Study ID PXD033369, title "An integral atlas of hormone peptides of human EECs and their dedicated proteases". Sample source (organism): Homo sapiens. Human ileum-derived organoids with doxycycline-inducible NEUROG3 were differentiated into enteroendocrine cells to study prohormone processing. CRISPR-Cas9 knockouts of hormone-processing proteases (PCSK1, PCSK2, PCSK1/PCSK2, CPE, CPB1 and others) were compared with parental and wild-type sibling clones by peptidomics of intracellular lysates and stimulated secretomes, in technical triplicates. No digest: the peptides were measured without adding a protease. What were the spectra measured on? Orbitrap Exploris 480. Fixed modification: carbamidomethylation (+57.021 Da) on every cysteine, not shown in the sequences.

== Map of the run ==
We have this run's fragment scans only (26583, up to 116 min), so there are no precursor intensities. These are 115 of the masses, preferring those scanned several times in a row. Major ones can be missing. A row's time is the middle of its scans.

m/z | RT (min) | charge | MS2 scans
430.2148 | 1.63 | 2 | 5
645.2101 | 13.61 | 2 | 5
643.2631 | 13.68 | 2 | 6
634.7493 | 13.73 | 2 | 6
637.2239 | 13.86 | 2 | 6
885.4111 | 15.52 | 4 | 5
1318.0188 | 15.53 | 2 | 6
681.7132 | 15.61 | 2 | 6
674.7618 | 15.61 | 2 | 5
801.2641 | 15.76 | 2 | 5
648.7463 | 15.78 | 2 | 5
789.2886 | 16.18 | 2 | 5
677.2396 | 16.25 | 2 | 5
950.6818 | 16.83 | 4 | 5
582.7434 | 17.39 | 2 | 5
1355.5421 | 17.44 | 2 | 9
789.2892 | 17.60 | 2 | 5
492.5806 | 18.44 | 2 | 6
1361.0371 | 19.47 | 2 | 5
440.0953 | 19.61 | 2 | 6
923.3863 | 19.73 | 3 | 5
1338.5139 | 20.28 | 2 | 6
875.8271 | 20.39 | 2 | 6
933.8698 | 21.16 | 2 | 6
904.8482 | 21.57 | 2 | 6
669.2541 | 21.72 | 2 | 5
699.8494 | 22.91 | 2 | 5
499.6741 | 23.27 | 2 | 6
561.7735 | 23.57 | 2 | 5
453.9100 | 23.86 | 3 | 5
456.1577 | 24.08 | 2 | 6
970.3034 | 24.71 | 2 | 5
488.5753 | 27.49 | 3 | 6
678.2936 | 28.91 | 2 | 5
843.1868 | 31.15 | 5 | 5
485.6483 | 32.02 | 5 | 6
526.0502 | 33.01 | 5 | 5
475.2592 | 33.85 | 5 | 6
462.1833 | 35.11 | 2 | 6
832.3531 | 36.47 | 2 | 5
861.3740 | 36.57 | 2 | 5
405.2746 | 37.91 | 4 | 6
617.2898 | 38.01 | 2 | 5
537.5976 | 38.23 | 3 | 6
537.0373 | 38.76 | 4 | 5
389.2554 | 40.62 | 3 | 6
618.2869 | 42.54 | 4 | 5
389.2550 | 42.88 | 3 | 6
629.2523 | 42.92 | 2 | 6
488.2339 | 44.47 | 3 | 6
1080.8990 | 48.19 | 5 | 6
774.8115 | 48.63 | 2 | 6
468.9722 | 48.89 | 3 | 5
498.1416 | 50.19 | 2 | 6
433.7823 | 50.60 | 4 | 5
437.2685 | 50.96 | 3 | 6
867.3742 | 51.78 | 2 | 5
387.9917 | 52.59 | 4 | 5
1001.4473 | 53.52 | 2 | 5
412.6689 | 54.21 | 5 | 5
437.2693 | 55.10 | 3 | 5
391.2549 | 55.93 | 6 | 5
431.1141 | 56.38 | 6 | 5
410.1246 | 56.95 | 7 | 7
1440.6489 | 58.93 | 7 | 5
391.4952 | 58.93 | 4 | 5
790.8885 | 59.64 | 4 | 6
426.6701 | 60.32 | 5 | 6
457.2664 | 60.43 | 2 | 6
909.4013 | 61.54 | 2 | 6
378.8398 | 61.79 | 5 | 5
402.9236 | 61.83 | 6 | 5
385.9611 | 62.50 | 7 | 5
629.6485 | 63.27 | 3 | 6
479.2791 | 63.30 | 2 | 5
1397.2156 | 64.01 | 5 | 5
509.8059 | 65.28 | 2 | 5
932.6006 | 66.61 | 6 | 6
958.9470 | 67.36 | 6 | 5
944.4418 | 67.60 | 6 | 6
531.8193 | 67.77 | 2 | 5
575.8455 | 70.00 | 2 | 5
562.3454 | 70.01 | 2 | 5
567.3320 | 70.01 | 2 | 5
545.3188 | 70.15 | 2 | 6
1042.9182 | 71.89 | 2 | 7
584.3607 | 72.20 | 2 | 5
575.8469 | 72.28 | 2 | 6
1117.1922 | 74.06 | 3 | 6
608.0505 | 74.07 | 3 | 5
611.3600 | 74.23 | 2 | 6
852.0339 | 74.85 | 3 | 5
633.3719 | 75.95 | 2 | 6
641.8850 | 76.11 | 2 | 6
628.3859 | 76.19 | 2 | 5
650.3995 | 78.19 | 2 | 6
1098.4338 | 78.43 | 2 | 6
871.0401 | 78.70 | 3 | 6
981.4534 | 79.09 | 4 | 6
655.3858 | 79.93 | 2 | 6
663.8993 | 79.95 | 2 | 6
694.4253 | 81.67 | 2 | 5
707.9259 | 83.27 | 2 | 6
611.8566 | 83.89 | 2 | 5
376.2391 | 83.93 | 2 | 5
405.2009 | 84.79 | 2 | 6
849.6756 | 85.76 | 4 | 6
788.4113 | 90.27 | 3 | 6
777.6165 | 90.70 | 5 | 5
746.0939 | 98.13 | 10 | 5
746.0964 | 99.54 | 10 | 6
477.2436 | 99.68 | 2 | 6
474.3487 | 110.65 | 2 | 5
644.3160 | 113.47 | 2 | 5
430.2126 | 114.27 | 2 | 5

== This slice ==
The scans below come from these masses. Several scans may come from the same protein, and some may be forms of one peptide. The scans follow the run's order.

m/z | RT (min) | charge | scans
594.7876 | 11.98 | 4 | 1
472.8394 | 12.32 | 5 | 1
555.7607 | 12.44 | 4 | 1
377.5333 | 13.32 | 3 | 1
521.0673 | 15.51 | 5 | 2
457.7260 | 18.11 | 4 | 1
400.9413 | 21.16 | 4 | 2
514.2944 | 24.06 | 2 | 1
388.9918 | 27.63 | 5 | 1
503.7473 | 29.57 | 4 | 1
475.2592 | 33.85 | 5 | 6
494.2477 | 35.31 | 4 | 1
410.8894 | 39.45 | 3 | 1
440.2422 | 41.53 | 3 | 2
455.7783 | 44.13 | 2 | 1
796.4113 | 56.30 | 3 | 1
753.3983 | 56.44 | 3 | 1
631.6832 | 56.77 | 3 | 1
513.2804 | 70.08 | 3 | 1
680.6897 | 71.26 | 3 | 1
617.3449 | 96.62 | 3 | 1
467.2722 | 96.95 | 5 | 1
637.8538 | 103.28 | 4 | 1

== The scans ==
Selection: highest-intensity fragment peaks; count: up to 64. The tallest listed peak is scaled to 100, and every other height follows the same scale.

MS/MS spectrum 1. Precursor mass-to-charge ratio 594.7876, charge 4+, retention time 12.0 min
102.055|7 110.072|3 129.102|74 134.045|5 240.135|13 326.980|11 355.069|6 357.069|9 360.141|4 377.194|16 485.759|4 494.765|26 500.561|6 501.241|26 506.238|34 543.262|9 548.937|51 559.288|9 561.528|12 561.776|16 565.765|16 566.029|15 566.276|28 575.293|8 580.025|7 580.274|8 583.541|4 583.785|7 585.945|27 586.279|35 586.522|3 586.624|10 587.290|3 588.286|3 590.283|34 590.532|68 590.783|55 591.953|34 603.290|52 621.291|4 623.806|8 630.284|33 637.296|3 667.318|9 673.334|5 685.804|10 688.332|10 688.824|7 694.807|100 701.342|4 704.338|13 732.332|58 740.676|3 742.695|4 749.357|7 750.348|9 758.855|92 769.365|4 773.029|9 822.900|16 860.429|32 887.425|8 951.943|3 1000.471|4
Peak assignments: 134.045: y1; 360.141: y3; 501.241: y9²⁺; 565.765: y10²⁺; 630.284: y11²⁺; 694.807: y12²⁺; 758.855: y13²⁺; 506.238: y13³⁺; 822.900: y14²⁺; 548.937: y14³⁺; 887.425: y15²⁺; 591.953: y15³⁺; 951.943: y16²⁺; 1000.471: y17²⁺; 667.318: y17³⁺; 740.676: y19³⁺; 377.194: b3; 603.290: b5; 732.332: b6; 860.429: b7; 494.765: b8²⁺; 559.288: b9²⁺; 623.806: b10²⁺; 688.332: b11²⁺; 769.365: y6-NH3; 685.804: y12-H2O²⁺; 750.348: y13-NH3²⁺; 485.759: b8-H2O²⁺; 575.293: a5; 704.338: a6; 590.283: p-H2O⁴⁺; 590.532: p-NH3⁴⁺; 102.055: immonium E; 590.783: p-NH3⁴⁺ iso1
Putative peptide: RGYPEEKKEEEGSANRRPED
Match confidence: 0.99

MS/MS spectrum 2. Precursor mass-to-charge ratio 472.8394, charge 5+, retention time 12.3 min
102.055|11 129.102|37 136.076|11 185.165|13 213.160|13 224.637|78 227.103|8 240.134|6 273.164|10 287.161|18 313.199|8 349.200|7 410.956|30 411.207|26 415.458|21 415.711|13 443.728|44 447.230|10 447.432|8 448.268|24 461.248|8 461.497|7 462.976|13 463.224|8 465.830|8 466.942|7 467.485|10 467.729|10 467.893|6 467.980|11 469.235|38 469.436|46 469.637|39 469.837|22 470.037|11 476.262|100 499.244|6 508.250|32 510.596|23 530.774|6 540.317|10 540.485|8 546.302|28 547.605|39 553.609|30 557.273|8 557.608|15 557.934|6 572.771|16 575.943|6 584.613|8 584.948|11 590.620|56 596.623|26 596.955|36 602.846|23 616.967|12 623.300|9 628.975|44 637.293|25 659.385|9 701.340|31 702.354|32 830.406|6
Peak assignments: 443.728: y8²⁺; 508.250: y9²⁺; 572.771: y10²⁺; 637.293: y11²⁺; 701.340: y12²⁺; 467.893: y12³⁺; 510.596: y13³⁺; 553.609: y14³⁺; 596.623: y15³⁺; 628.975: y16³⁺; 313.199: b3; 476.262: b4; 287.161: b5²⁺; 702.354: b6; 227.103: y2-H2O; 499.244: y9-H2O²⁺; 448.268: a4; 469.235: p-H2O⁵⁺; 469.436: p-NH3⁵⁺; 102.055: immonium E; 136.076: immonium Y; 469.637: p-NH3⁵⁺ iso1; 469.837: p-NH3⁵⁺ iso2; 470.037: p-NH3⁵⁺ iso3; 596.955: y15³⁺ iso1
Putative peptide: VRGYPEEKKEEEGSANRRPE
Match confidence: 0.99

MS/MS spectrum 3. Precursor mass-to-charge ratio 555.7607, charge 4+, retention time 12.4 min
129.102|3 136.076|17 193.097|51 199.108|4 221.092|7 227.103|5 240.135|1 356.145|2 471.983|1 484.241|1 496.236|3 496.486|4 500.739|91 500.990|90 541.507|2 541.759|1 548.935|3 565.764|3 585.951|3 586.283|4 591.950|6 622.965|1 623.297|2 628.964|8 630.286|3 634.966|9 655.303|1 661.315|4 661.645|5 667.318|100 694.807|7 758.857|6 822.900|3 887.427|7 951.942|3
Relative to scan 1, the neutral mass is about 156.11 Da lighter. The peaks in common include that scan's y12²⁺, y13²⁺, y14²⁺, y14³⁺, y15²⁺, y15³⁺, y16²⁺ and y17³⁺. Moved by the same mass: that scan's b3 to 221.092 (b2 here).
Peak assignments: 565.764: y10²⁺; 630.286: y11²⁺; 694.807: y12²⁺; 758.857: y13²⁺; 822.900: y14²⁺; 548.935: y14³⁺; 887.427: y15²⁺; 591.950: y15³⁺; 951.942: y16²⁺; 634.966: y16³⁺; 667.318: y17³⁺; 500.739: y17⁴⁺; 541.507: y18⁴⁺; 221.092: b2; 193.097: a2; 199.108: int PE-CO; 227.103: int PE; 356.145: int PEE; 484.241: int PEEK; 136.076: immonium Y; 500.990: y17⁴⁺ iso1; 541.759: y18⁴⁺ iso1
Putative peptide: GYPEEKKEEEGSANRRPED
Match confidence: 0.90

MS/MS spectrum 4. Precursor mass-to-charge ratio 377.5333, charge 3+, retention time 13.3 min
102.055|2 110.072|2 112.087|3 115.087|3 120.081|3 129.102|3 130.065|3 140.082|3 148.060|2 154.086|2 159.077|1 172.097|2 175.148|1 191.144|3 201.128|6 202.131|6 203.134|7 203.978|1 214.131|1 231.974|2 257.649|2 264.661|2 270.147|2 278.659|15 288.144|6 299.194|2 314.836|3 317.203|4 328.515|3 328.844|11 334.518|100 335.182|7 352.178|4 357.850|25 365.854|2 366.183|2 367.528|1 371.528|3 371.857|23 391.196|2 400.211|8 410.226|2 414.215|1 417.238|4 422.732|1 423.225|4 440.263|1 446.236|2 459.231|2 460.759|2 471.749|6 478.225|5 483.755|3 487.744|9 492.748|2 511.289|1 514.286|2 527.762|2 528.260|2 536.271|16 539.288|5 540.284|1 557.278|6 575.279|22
Peak assignments: 148.060: y1; 391.196: y3; 478.225: y4; 575.279: y5; 288.144: y5²⁺; 459.231: y7²⁺; 487.744: y8²⁺; 214.131: b2; 400.211: b3; 278.659: b4²⁺; 414.215: b7²⁺; 557.278: y5-H2O; 539.288: b4-NH3; 270.147: b4-NH3²⁺; 483.755: b8-NH3²⁺; 371.528: p-H2O³⁺; 371.857: p-NH3³⁺; 102.055: immonium E; 112.087: immonium R-NH3
Putative peptide: RGWRPSSRE
Match confidence: 0.99

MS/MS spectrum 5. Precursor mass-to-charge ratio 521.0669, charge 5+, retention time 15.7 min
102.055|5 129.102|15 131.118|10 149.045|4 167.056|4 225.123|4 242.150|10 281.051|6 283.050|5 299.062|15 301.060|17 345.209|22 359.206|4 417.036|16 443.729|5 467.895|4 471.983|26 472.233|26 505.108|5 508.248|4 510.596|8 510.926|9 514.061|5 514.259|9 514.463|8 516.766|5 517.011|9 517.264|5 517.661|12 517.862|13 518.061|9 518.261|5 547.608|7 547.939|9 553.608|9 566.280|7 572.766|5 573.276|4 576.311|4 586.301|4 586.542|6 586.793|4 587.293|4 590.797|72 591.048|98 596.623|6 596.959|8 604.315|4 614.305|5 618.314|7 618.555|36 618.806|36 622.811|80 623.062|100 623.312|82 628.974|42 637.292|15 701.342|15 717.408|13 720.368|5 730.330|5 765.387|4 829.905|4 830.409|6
Relative to scan 2, this peptide measures about 241.14 Da heavier. Shared peaks include that scan's y10²⁺, y11²⁺, y12²⁺, y12³⁺, y13³⁺, y14³⁺, y15³⁺ and y16³⁺. Moved by the same mass: that scan's b4 to 717.408 (b6 here).
Peak assignments: 443.729: y8²⁺; 508.248: y9²⁺; 572.766: y10²⁺; 637.292: y11²⁺; 701.342: y12²⁺; 467.895: y12³⁺; 765.387: y13²⁺; 510.596: y13³⁺; 829.905: y14²⁺; 553.608: y14³⁺; 596.623: y15³⁺; 628.974: y16³⁺; 242.150: b2; 717.408: b6; 359.206: b6²⁺; 225.123: b2-NH3; 517.661: p-NH3⁵⁺; 102.055: immonium E; 510.926: y13³⁺ iso1; 517.862: p-NH3⁵⁺ iso1; 518.061: p-NH3⁵⁺ iso2; 518.261: p-NH3⁵⁺ iso3; 596.959: y15³⁺ iso1; 830.409: y14²⁺ iso1
Putative peptide: LQVRGYPEEKKEEEGSANRRPE
Match confidence: 0.90

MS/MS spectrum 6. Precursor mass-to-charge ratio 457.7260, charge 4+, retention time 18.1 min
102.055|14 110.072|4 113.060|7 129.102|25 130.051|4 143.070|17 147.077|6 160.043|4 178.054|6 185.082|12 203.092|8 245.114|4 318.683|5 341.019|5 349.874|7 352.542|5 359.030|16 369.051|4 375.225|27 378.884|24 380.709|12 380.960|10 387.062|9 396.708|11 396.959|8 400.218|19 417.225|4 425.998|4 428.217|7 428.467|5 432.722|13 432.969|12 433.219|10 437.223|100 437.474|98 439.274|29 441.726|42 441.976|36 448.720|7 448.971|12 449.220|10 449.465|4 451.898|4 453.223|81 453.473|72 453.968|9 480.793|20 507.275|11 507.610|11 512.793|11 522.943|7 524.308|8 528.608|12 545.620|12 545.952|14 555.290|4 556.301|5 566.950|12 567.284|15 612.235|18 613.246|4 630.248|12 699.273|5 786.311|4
Peak assignments: 318.683: y5²⁺; 375.225: y6²⁺; 439.274: y7²⁺; 512.793: y8²⁺; 556.301: y9²⁺; 400.218: y10³⁺; 528.608: y13³⁺; 396.708: y13⁴⁺; 566.950: y14³⁺; 630.248: b5; 480.793: y8-CH4SO²⁺; 524.308: y9-CH4SO²⁺; 612.235: b5-H2O; 699.273: b6-H2O; 102.055: a1; 441.726: p-CH4SO⁴⁺; 453.223: p-H2O⁴⁺; 453.473: p-NH3⁴⁺; 396.959: y13⁴⁺ iso1; 441.976: p-CH4SO⁴⁺ iso1; 567.284: y14³⁺ iso1
Putative peptide: EDNRDSSM[+15.9949]KLSFRAR
Match confidence: 0.99

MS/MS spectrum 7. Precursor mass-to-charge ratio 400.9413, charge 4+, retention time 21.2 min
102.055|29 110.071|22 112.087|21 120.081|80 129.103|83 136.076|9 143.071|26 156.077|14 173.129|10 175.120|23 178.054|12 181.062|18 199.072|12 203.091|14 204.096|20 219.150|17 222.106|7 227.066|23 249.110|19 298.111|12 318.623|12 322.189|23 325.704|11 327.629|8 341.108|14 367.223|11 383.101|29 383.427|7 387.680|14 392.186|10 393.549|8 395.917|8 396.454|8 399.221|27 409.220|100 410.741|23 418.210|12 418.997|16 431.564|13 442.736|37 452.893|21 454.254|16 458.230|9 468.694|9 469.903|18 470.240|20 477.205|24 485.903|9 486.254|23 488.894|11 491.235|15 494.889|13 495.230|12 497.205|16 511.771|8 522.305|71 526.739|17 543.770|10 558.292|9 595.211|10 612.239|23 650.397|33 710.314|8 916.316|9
Compared with scan 6, this peptide measures about 227.14 Da lighter. Shifted by that mass, divided by the ion's charge: scan 6's y7²⁺ to 325.704 (y5²⁺ here), y8²⁺ to 399.221 (y6²⁺ here), y9²⁺ to 442.736 (y7²⁺ here), y13³⁺ to 452.893 (y11³⁺ here), y14³⁺ to 491.235 (y12³⁺ here).
Peak assignments: 175.120: y1; 322.189: y2; 409.220: y3; 522.305: y4; 650.397: y5; 325.704: y5²⁺; 399.221: y6²⁺; 442.736: y7²⁺; 486.254: y8²⁺; 543.770: y9²⁺; 452.893: y11³⁺; 491.235: y12³⁺; 392.186: y3-NH3; 367.223: y6-CH4SO²⁺; 410.741: y7-CH4SO²⁺; 454.254: y8-CH4SO²⁺; 511.771: y9-CH4SO²⁺; 227.066: b2-H2O; 341.108: b3-H2O; 497.205: b4-H2O; 249.110: b4-H2O²⁺; 612.239: b5-H2O; 102.055: a1; 112.087: immonium R-NH3; 120.081: immonium F
Putative peptide: EDNRDSSM[+15.9949]KLSFR
Match confidence: 0.99

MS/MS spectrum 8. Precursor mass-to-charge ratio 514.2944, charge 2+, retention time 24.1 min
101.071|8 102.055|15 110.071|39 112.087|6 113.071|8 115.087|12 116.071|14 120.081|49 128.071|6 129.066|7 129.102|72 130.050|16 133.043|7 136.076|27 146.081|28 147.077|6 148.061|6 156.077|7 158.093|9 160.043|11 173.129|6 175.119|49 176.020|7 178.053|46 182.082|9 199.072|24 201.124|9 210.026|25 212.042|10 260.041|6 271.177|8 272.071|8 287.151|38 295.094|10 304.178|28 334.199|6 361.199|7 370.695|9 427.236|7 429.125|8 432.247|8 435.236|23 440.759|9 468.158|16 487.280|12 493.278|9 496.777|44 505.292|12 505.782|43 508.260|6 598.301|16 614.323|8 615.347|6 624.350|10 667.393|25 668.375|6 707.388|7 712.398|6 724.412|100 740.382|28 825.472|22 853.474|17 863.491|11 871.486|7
Peak assignments: 175.119: y1; 667.393: y6; 334.199: y6²⁺; 724.412: y7; 440.759: y8²⁺; 304.178: b2; 361.199: b3; 740.382: b7; 370.695: b7²⁺; 853.474: b8; 427.236: b8²⁺; 158.093: y1-NH3; 271.177: y2-NH3; 707.388: y7-NH3; 863.491: y8-NH3; 432.247: y8-NH3²⁺; 287.151: b2-NH3; 825.472: a8; 505.292: p-H2O²⁺; 505.782: p-NH3²⁺; 493.278: int PGPQL; 101.071: immonium Q; 112.087: immonium R-NH3; 120.081: immonium F
Putative peptide: FRGPGPQLR
Match confidence: 0.99

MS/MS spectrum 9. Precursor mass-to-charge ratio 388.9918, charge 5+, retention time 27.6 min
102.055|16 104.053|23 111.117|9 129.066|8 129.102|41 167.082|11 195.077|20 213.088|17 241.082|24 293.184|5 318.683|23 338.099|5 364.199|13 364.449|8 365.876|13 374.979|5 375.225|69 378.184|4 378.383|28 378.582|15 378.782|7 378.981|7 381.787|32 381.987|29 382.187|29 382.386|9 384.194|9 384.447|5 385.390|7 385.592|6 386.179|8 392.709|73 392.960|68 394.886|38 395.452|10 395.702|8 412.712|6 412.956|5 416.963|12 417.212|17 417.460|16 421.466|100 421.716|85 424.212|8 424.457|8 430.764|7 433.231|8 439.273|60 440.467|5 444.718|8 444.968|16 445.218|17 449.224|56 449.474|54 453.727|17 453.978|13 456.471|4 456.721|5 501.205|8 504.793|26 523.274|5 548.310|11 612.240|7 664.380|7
Compared with scan 6, the neutral mass is about 113.05 Da heavier. Recurring here: that scan's y5²⁺, y6²⁺ and y7²⁺.
Peak assignments: 318.683: y5²⁺; 375.225: y6²⁺; 439.273: y7²⁺; 293.184: y7³⁺; 504.793: y8²⁺; 548.310: y9²⁺; 365.876: y9³⁺; 394.886: y10³⁺; 433.231: y11³⁺; 523.274: y13³⁺; 430.764: y7-NH3²⁺; 241.082: b2-H2O; 102.055: a1; 385.390: p-H2O⁵⁺; 386.179: int DNR; 501.205: int DNRD; 104.053: immonium M; 385.592: p-H2O⁵⁺ iso1
Putative peptide: EEDNRDSSMKLSFRAR
Match confidence: 0.99

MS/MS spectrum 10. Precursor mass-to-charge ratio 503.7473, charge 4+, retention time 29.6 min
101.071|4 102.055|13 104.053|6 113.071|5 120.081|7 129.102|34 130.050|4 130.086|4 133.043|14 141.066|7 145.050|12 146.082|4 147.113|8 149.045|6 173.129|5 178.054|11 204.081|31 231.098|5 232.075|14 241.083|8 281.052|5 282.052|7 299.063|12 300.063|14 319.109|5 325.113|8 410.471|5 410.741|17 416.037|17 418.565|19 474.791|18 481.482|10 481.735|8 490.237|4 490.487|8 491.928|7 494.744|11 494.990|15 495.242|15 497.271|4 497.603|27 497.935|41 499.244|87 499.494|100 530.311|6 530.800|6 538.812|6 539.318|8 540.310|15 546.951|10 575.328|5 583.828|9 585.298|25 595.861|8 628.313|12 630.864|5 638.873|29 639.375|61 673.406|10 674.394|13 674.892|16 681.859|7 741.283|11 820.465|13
Compared with scan 9, the neutral mass is about 71.04 Da heavier. Moved by the same mass, divided by the ion's charge: scan 9's y6²⁺ to 410.741 (y7²⁺ here), y7²⁺ to 474.791 (y8²⁺ here), y8²⁺ to 540.310 (y9²⁺ here), y9²⁺ to 583.828 (y10²⁺ here), y10³⁺ to 418.565 (y11³⁺ here).
Peak assignments: 410.741: y7²⁺; 474.791: y8²⁺; 540.310: y9²⁺; 583.828: y10²⁺; 418.565: y11³⁺; 546.951: y14³⁺; 410.471: y14⁴⁺; 585.298: y15³⁺; 628.313: y16³⁺; 241.083: b2-H2O; 741.283: b6-H2O; 102.055: a1; 231.098: a2; 499.244: p-H2O⁴⁺; 499.494: p-NH3⁴⁺; 104.053: immonium M; 120.081: immonium F
Putative peptide: EEDNRDSSMKLSFRARA
Match confidence: 0.99

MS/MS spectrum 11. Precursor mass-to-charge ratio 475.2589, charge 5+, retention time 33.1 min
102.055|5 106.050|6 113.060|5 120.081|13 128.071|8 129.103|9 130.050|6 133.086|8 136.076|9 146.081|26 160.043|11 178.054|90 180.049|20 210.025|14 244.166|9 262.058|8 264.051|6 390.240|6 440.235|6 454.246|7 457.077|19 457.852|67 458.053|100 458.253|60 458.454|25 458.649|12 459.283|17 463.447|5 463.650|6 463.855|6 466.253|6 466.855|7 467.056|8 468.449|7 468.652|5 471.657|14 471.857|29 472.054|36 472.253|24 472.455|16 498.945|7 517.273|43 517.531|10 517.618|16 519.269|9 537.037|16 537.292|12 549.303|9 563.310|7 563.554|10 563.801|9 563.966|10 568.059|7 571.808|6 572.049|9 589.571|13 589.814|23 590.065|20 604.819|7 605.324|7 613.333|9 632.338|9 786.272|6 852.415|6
Peak assignments: 106.050: y1; 466.253: y12³⁺; 517.618: y14³⁺; 519.269: b5; 440.235: b8²⁺; 517.273: b10²⁺; 549.303: y9-NH3²⁺; 613.333: y10-NH3²⁺; 471.657: p-H2O⁵⁺; 471.857: p-NH3⁵⁺; 120.081: immonium F; 136.076: immonium Y; 472.054: p-NH3⁵⁺ iso1; 472.253: p-NH3⁵⁺ iso2; 472.455: p-NH3⁵⁺ iso3
Putative peptide: ARAYGFRGPGPQLRRGWRPSS
Match confidence: 0.80

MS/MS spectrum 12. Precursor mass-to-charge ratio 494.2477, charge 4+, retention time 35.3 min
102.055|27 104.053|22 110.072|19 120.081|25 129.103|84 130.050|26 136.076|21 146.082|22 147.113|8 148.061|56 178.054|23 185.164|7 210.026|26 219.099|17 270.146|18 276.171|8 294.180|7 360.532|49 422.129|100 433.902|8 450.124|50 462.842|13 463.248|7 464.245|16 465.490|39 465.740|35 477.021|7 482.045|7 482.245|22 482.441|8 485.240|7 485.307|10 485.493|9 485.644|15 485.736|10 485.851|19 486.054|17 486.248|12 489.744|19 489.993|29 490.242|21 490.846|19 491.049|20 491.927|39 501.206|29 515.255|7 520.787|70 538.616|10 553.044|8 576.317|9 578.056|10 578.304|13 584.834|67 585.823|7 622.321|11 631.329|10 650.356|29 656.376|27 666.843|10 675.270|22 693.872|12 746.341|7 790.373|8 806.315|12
Peak assignments: 464.245: y8²⁺; 520.787: y9²⁺; 584.834: y10²⁺; 650.356: y11²⁺; 433.902: y11³⁺; 693.872: y12²⁺; 491.927: y13³⁺; 465.490: y16⁴⁺; 501.206: b4; 675.270: b6; 806.315: b7; 576.317: y10-NH3²⁺; 489.744: p-H2O⁴⁺; 489.993: p-NH3⁴⁺; 104.053: immonium M; 120.081: immonium F; 136.076: immonium Y; 465.740: y16⁴⁺ iso1; 490.242: p-NH3⁴⁺ iso1
Putative peptide: DNRDSSMKLSFRARAYG
Match confidence: 0.90

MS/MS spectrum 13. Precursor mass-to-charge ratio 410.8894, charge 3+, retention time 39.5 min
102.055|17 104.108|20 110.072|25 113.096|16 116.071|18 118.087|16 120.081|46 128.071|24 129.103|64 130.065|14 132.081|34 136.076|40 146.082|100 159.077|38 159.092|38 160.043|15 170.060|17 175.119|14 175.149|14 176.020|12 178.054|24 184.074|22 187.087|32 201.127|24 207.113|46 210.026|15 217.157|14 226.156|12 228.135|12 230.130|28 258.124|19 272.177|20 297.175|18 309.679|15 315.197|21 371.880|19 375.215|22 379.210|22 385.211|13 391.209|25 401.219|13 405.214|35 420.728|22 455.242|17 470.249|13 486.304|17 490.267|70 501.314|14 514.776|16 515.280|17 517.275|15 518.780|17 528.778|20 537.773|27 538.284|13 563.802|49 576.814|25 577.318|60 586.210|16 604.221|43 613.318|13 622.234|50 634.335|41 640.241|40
Peak assignments: 175.119: y1; 379.210: y3; 613.318: y5; 385.211: y6²⁺; 420.728: y7²⁺; 391.209: b3; 309.679: b5²⁺; 455.242: b8²⁺; 528.778: b9²⁺; 490.267: y8-NH3²⁺; 563.802: y9-NH3²⁺; 207.113: a2; 405.214: p-NH3³⁺; 375.215: int FRA; 120.081: immonium F; 136.076: immonium Y
Putative peptide: SFRARAYGFR
Match confidence: 0.99

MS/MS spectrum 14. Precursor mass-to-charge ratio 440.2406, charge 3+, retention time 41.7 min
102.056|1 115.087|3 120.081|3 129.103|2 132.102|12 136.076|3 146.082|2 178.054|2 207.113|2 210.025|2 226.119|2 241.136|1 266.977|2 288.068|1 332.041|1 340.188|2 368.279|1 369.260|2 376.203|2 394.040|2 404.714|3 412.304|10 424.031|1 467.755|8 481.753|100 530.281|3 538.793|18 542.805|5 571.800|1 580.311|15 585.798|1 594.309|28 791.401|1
Peak assignments: 132.102: y1; 376.203: b6²⁺; 404.714: b7²⁺; 481.753: b9²⁺; 530.281: b10²⁺; 594.309: b11²⁺; 340.188: y3-NH3; 791.401: b7-NH3; 585.798: b11-NH3²⁺; 226.119: int PQ; 120.081: immonium F; 136.076: immonium Y
Putative peptide: RAYGFRGPGPQL
Match confidence: 0.90

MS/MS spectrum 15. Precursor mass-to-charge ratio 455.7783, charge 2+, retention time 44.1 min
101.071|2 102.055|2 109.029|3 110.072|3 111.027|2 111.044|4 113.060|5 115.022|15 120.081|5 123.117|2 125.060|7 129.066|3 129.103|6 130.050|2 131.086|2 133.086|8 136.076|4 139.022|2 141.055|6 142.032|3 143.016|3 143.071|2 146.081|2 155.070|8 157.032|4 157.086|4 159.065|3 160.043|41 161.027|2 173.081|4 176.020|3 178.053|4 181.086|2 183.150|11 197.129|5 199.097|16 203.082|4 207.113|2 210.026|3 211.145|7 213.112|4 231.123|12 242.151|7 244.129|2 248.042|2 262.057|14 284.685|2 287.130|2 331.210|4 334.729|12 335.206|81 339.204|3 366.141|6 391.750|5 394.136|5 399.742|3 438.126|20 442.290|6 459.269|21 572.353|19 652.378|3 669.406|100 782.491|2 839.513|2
Peak assignments: 331.210: y3; 459.269: y4; 572.353: y5; 669.406: y6; 335.206: y6²⁺; 782.491: y7; 391.750: y7²⁺; 839.513: y8; 129.066: b2; 242.151: b3; 339.204: b4; 652.378: y6-NH3; 101.071: a2; 183.150: int LP-CO; 211.145: int LP
Putative peptide: AGLPLQVRG
Match confidence: 0.99

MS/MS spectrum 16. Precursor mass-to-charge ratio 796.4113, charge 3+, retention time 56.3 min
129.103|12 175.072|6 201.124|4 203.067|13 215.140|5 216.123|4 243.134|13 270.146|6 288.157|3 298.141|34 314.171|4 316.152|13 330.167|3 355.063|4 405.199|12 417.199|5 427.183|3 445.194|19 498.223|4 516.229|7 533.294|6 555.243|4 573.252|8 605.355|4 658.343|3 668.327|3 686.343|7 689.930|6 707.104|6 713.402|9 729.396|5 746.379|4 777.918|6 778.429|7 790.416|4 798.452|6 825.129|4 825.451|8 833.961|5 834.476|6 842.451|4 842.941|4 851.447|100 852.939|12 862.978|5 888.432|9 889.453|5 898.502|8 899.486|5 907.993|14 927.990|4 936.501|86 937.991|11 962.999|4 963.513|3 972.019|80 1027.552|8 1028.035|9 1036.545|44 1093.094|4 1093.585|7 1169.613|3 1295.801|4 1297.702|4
Peak assignments: 405.199: y3; 533.294: y4; 888.432: y7; 746.379: y12²⁺; 851.447: y14²⁺; 907.993: y15²⁺; 936.501: y16²⁺; 972.019: y17²⁺; 1036.545: y18²⁺; 1093.094: y19²⁺; 203.067: b2; 316.152: b3; 445.194: b4; 516.229: b5; 573.252: b6; 686.343: b7; 842.451: y14-H2O²⁺; 842.941: y14-NH3²⁺; 899.486: y15-NH3²⁺; 927.990: y16-NH3²⁺; 963.513: y17-NH3²⁺; 1028.035: y18-NH3²⁺; 298.141: b3-H2O; 427.183: b4-H2O; 498.223: b5-H2O; 555.243: b6-H2O; 668.327: b7-H2O; 175.072: a2; 288.157: a3; 417.199: a4; 658.343: a7; 790.416: p-H2O³⁺; 201.124: int SL; 215.140: int LE-CO; 243.134: int LE; 314.171: int LEA; 330.167: int SLE
Putative peptide: DSLEAGLPLQVRGYPEEKKEE
Match confidence: 0.99

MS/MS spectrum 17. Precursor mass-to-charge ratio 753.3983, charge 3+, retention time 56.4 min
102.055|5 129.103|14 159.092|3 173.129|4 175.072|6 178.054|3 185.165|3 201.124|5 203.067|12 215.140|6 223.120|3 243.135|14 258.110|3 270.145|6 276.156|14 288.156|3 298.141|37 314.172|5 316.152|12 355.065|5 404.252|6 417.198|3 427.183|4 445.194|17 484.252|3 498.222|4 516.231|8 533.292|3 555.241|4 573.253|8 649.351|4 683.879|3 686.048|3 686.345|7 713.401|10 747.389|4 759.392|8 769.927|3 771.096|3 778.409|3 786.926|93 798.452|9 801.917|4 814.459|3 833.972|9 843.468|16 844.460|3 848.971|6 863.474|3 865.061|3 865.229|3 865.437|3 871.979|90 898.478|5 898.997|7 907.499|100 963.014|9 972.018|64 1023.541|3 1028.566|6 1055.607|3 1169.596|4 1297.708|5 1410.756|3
Relative to scan 16, the neutral mass is about 129.04 Da lighter. Shared peaks include scan 16's b2, b3, b4, b5 and b6. Shifted by that mass, divided by the ion's charge: scan 16's y3 to 276.156 (y2 here), y4 to 404.252 (y3 here), y7 to 759.392 (y6 here), y14²⁺ to 786.926 (y13²⁺ here), y15²⁺ to 843.468 (y14²⁺ here).
Peak assignments: 276.156: y2; 404.252: y3; 533.292: y4; 759.392: y6; 786.926: y13²⁺; 843.468: y14²⁺; 871.979: y15²⁺; 907.499: y16²⁺; 972.018: y17²⁺; 1028.566: y18²⁺; 686.048: y18³⁺; 203.067: b2; 316.152: b3; 445.194: b4; 516.231: b5; 573.253: b6; 778.409: y13-NH3²⁺; 963.014: y17-H2O²⁺; 298.141: b3-H2O; 427.183: b4-H2O; 498.222: b5-H2O; 555.241: b6-H2O; 175.072: a2; 288.156: a3; 417.198: a4; 747.389: p-H2O³⁺; 173.129: int SL-CO; 201.124: int SL; 215.140: int LE-CO; 243.135: int LE; 258.110: int EAG; 314.172: int LEA; 102.055: immonium E
Putative peptide: DSLEAGLPLQVRGYPEEKKE
Match confidence: 0.99

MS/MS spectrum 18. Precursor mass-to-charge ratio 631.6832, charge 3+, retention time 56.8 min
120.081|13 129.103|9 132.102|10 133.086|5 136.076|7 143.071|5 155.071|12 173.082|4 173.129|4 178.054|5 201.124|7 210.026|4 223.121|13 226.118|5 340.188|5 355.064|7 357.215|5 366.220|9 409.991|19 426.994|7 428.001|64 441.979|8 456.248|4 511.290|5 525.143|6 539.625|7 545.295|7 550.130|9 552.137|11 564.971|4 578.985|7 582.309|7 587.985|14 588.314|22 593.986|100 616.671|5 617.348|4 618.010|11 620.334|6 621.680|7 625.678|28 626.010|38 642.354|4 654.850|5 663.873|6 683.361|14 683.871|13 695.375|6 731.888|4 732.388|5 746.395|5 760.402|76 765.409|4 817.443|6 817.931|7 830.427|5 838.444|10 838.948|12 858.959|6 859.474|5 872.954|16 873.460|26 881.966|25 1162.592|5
Peak assignments: 132.102: y1; 357.215: y3; 511.290: y5; 1162.592: y11; 695.375: y13²⁺; 564.971: y15³⁺; 593.986: y16³⁺; 201.124: b2; 366.220: b6²⁺; 817.443: b15²⁺; 340.188: y3-NH3; 838.444: y15-NH3²⁺; 881.966: y16-NH3²⁺; 654.850: b11-NH3²⁺; 683.361: b12-NH3²⁺; 731.888: b13-NH3²⁺; 760.402: b14-NH3²⁺; 872.954: b16-NH3²⁺; 173.129: a2; 625.678: p-H2O³⁺; 626.010: p-NH3³⁺; 120.081: immonium F; 136.076: immonium Y; 732.388: b13-NH3²⁺ iso1; 838.948: y15-NH3²⁺ iso1; 873.460: b16-NH3²⁺ iso1
Putative peptide: LSFRARAYGFRGPGPQL
Match confidence: 0.90

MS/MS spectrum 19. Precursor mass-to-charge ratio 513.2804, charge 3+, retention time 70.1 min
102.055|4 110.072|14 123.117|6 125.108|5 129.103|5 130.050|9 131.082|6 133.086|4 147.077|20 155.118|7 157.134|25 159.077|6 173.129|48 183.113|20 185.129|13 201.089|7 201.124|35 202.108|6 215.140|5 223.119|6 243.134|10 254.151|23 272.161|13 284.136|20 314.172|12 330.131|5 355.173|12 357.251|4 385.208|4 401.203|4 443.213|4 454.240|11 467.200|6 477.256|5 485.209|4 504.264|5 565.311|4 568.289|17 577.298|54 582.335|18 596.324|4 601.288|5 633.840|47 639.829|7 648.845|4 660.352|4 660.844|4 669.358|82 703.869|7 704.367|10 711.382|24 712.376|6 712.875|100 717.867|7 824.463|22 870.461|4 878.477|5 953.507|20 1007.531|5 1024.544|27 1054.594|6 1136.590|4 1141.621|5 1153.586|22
Peak assignments: 147.077: y1; 284.136: y2; 355.173: y3; 454.240: y4; 582.335: y5; 711.382: y6; 824.463: y7; 953.507: y8; 477.256: y8²⁺; 1024.544: y9; 1153.586: y10; 577.298: y10²⁺; 633.840: y11²⁺; 669.358: y12²⁺; 712.875: y13²⁺; 201.124: b2; 272.161: b3; 130.050: y1-NH3; 565.311: y5-NH3; 504.264: y9-NH3²⁺; 568.289: y10-H2O²⁺; 660.352: y12-H2O²⁺; 660.844: y12-NH3²⁺; 703.869: y13-H2O²⁺; 704.367: y13-NH3²⁺; 183.113: b2-H2O; 254.151: b3-H2O; 173.129: a2; 131.082: int SA-CO; 157.134: int AI-CO; 159.077: int SA; 185.129: int AI; 201.089: int EA; 215.140: int IE-CO; 243.134: int IE; 314.172: int AIE; 330.131: int EAE; 385.208: int AIEA; 401.203: int SAIE; 443.213: int IEAE; 102.055: immonium E; 110.072: immonium H
Putative peptide: LSAIEAELEKVAHQ
Match confidence: 0.99

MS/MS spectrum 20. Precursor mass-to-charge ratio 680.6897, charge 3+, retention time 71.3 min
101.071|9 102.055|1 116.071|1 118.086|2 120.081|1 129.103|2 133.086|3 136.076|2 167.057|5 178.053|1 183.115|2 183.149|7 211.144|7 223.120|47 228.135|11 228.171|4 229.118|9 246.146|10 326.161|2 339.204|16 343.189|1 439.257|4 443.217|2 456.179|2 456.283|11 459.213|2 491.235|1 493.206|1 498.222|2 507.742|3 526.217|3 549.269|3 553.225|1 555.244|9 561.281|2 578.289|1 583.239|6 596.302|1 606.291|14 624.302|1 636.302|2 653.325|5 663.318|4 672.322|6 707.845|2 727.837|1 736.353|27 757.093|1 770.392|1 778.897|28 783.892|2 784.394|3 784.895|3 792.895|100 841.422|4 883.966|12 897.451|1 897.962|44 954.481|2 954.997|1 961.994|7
Peak assignments: 118.086: y1; 246.146: y2; 456.283: y4; 343.189: b2; 507.742: b8²⁺; 672.322: b11²⁺; 707.845: b12²⁺; 736.353: b13²⁺; 792.895: b14²⁺; 841.422: b15²⁺; 897.962: b16²⁺; 961.994: b17²⁺; 228.135: y2-H2O; 229.118: y2-NH3; 439.257: y4-NH3; 326.161: b2-NH3; 596.302: b5-H2O; 663.318: b11-H2O²⁺; 727.837: b13-NH3²⁺; 783.892: b14-H2O²⁺; 183.149: int LP-CO; 211.144: int LP; 339.204: int PLQ; 101.071: immonium Q; 102.055: immonium E; 784.394: b14-H2O²⁺ iso1; 784.895: b14-H2O²⁺ iso2
Putative peptide: WRPSSREDSLEAGLPLQV
Match confidence: 0.99

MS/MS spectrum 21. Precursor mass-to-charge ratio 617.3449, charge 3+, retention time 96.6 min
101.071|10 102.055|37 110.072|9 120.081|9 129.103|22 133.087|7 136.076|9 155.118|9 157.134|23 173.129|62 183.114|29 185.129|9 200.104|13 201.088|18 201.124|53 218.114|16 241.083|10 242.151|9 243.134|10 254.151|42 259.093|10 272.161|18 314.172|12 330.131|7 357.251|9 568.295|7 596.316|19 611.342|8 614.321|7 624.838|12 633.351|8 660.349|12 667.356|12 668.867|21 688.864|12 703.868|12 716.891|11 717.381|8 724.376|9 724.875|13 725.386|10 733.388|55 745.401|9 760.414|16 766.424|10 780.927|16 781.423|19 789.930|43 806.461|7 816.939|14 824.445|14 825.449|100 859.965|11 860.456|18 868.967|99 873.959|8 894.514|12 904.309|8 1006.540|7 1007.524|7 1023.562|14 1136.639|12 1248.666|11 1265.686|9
Against scan 19, this peptide measures about 312.19 Da heavier. Recurring here: that scan's b2 and b3. Shifted by that mass: that scan's y2 to 596.316 (y5 here), y3 to 667.356 (y6 here), y4 to 766.424 (y7 here), y5 to 894.514 (y8 here), y6 to 1023.562 (y9 here).
Peak assignments: 218.114: y2; 596.316: y5; 667.356: y6; 766.424: y7; 894.514: y8; 1023.562: y9; 1136.639: y10; 1265.686: y11; 633.351: y11²⁺; 668.867: y12²⁺; 733.388: y13²⁺; 789.930: y14²⁺; 825.449: y15²⁺; 868.967: y16²⁺; 201.124: b2; 272.161: b3; 760.414: b14²⁺; 200.104: y2-H2O; 201.088: y2-NH3; 314.172: y3-NH3; 1006.540: y9-NH3; 1248.666: y11-NH3; 624.838: y11-NH3²⁺; 660.349: y12-NH3²⁺; 724.376: y13-H2O²⁺; 724.875: y13-NH3²⁺; 780.927: y14-H2O²⁺; 781.423: y14-NH3²⁺; 859.965: y16-H2O²⁺; 860.456: y16-NH3²⁺; 183.114: b2-H2O; 254.151: b3-H2O; 173.129: a2; 611.342: p-H2O³⁺; 157.134: int AI-CO; 185.129: int AI; 242.151: int QL; 243.134: int IE; 330.131: int EAE; 101.071: immonium Q; 102.055: immonium E; 110.072: immonium H
Putative peptide: LSAIEAELEKVAHQLQA
Match confidence: 0.90

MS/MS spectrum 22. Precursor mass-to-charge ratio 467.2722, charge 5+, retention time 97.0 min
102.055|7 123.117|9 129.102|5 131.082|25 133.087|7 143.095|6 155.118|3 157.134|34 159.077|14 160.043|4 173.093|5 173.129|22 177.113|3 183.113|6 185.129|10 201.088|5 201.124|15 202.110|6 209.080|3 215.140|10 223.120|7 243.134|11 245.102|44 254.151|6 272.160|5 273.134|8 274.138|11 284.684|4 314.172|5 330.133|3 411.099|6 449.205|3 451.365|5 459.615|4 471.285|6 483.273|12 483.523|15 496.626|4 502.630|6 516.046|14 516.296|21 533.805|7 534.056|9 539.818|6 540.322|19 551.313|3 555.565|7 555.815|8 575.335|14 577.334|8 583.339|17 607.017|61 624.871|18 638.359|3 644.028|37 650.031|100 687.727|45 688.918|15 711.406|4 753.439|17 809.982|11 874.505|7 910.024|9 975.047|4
Relative to scan 21, the neutral mass is about 482.31 Da heavier. The peaks in common include scan 21's b2 and b3. Moved by the same mass, divided by the ion's charge: that scan's y11²⁺ to 874.505 (y15²⁺ here), y12²⁺ to 910.024 (y16²⁺ here).
Peak assignments: 471.285: y8²⁺; 539.818: y9²⁺; 575.335: y10²⁺; 624.871: y11²⁺; 688.918: y12²⁺; 459.615: y12³⁺; 753.439: y13²⁺; 502.630: y13³⁺; 809.982: y14²⁺; 540.322: y14³⁺; 874.505: y15²⁺; 583.339: y15³⁺; 910.024: y16²⁺; 607.017: y16³⁺; 650.031: y17³⁺; 687.727: y18³⁺; 711.406: y19³⁺; 201.124: b2; 272.160: b3; 183.113: b2-H2O; 254.151: b3-H2O; 173.129: a2; 131.082: int SA-CO; 157.134: int AI-CO; 159.077: int SA; 173.093: int EA-CO; 185.129: int AI; 201.088: int EA; 215.140: int IE-CO; 243.134: int IE; 314.172: int AIE; 330.133: int EAE; 102.055: immonium E
Putative peptide: LSAIEAELEKVAHQLQALRRG
Match confidence: 0.90

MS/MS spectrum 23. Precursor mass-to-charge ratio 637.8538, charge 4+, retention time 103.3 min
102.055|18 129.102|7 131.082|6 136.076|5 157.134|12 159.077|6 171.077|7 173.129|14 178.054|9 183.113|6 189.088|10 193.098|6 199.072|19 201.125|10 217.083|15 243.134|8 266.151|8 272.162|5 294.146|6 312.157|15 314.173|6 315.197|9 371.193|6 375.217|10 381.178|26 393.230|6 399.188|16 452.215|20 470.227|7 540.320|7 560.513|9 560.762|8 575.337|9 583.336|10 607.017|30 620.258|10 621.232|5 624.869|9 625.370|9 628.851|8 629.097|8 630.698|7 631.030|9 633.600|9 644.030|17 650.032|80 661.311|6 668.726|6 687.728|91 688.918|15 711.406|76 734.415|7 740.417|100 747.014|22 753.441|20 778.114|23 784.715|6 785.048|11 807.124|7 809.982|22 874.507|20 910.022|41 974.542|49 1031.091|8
Relative to scan 22, this peptide measures about 216.06 Da heavier. The peaks in common include that scan's y14³⁺, y15²⁺, y15³⁺, y16²⁺, y16³⁺, y17³⁺, y18³⁺ and y19³⁺.
Peak assignments: 575.337: y10²⁺; 624.869: y11²⁺; 688.918: y12²⁺; 753.441: y13²⁺; 809.982: y14²⁺; 540.320: y14³⁺; 874.507: y15²⁺; 583.336: y15³⁺; 910.022: y16²⁺; 607.017: y16³⁺; 974.542: y17²⁺; 650.032: y17³⁺; 1031.091: y18²⁺; 687.728: y18³⁺; 711.406: y19³⁺; 740.417: y20³⁺; 778.114: y21³⁺; 807.124: y22³⁺; 217.083: b2; 199.072: b2-H2O; 312.157: b3-H2O; 399.188: b4-H2O; 470.227: b5-H2O; 102.055: a1; 189.088: a2; 633.600: p-NH3⁴⁺; 131.082: int SA-CO; 159.077: int SA; 173.129: int SL-CO; 183.113: int SL-H2O; 201.125: int SL; 243.134: int IE; 272.162: int LSA; 314.173: int AIE; 625.370: y11²⁺ iso1
Putative peptide: ESLSAIEAELEKVAHQLQALRRG
Match confidence: 0.99

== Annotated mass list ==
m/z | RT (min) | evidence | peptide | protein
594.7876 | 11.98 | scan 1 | RGYPEEKKEEEGSANRRPED | CHGA
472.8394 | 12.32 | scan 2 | VRGYPEEKKEEEGSANRRPE | CHGA
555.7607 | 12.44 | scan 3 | GYPEEKKEEEGSANRRPED | CHGA
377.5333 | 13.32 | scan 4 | RGWRPSSRE | CHGA
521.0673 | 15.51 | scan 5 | LQVRGYPEEKKEEEGSANRRPE | CHGA
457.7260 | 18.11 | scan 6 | EDNRDSSM[+15.9949]KLSFRAR | CHGA
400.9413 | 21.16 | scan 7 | EDNRDSSM[+15.9949]KLSFR | CHGA
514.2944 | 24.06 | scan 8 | FRGPGPQLR | CHGA
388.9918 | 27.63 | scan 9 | EEDNRDSSMKLSFRAR | CHGA
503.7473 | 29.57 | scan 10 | EEDNRDSSMKLSFRARA | CHGA
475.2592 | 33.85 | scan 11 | ARAYGFRGPGPQLRRGWRPSS (uncertain) | CHGA, if the peptide is right
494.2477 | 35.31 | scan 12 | DNRDSSMKLSFRARAYG | CHGA
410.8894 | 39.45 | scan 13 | SFRARAYGFR | CHGA
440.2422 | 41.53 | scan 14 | RAYGFRGPGPQL | CHGA
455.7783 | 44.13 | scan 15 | AGLPLQVRG | CHGA
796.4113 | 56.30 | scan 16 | DSLEAGLPLQVRGYPEEKKEE | CHGA
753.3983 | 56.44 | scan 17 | DSLEAGLPLQVRGYPEEKKE | CHGA
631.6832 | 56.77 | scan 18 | LSFRARAYGFRGPGPQL | CHGA
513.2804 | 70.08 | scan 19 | LSAIEAELEKVAHQ | CHGA
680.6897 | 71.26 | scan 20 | WRPSSREDSLEAGLPLQV | CHGA
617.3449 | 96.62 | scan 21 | LSAIEAELEKVAHQLQA | CHGA
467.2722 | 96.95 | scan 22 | LSAIEAELEKVAHQLQALRRG | CHGA
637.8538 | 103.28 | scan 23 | ESLSAIEAELEKVAHQLQALRRG | CHGA

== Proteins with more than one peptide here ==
- Scans 1, 2, 3, 4, 5, 6, 7, 8, 9, 10, 12, 13, 14, 15, 16, 17, 18, 19, 20, 21, 22 and 23: 22 peptides of Chromogranin-A (CHGA, P10645). These scans cover residues 364-431 and 435-457 of its 457 residues. Scan 11 may belong here too.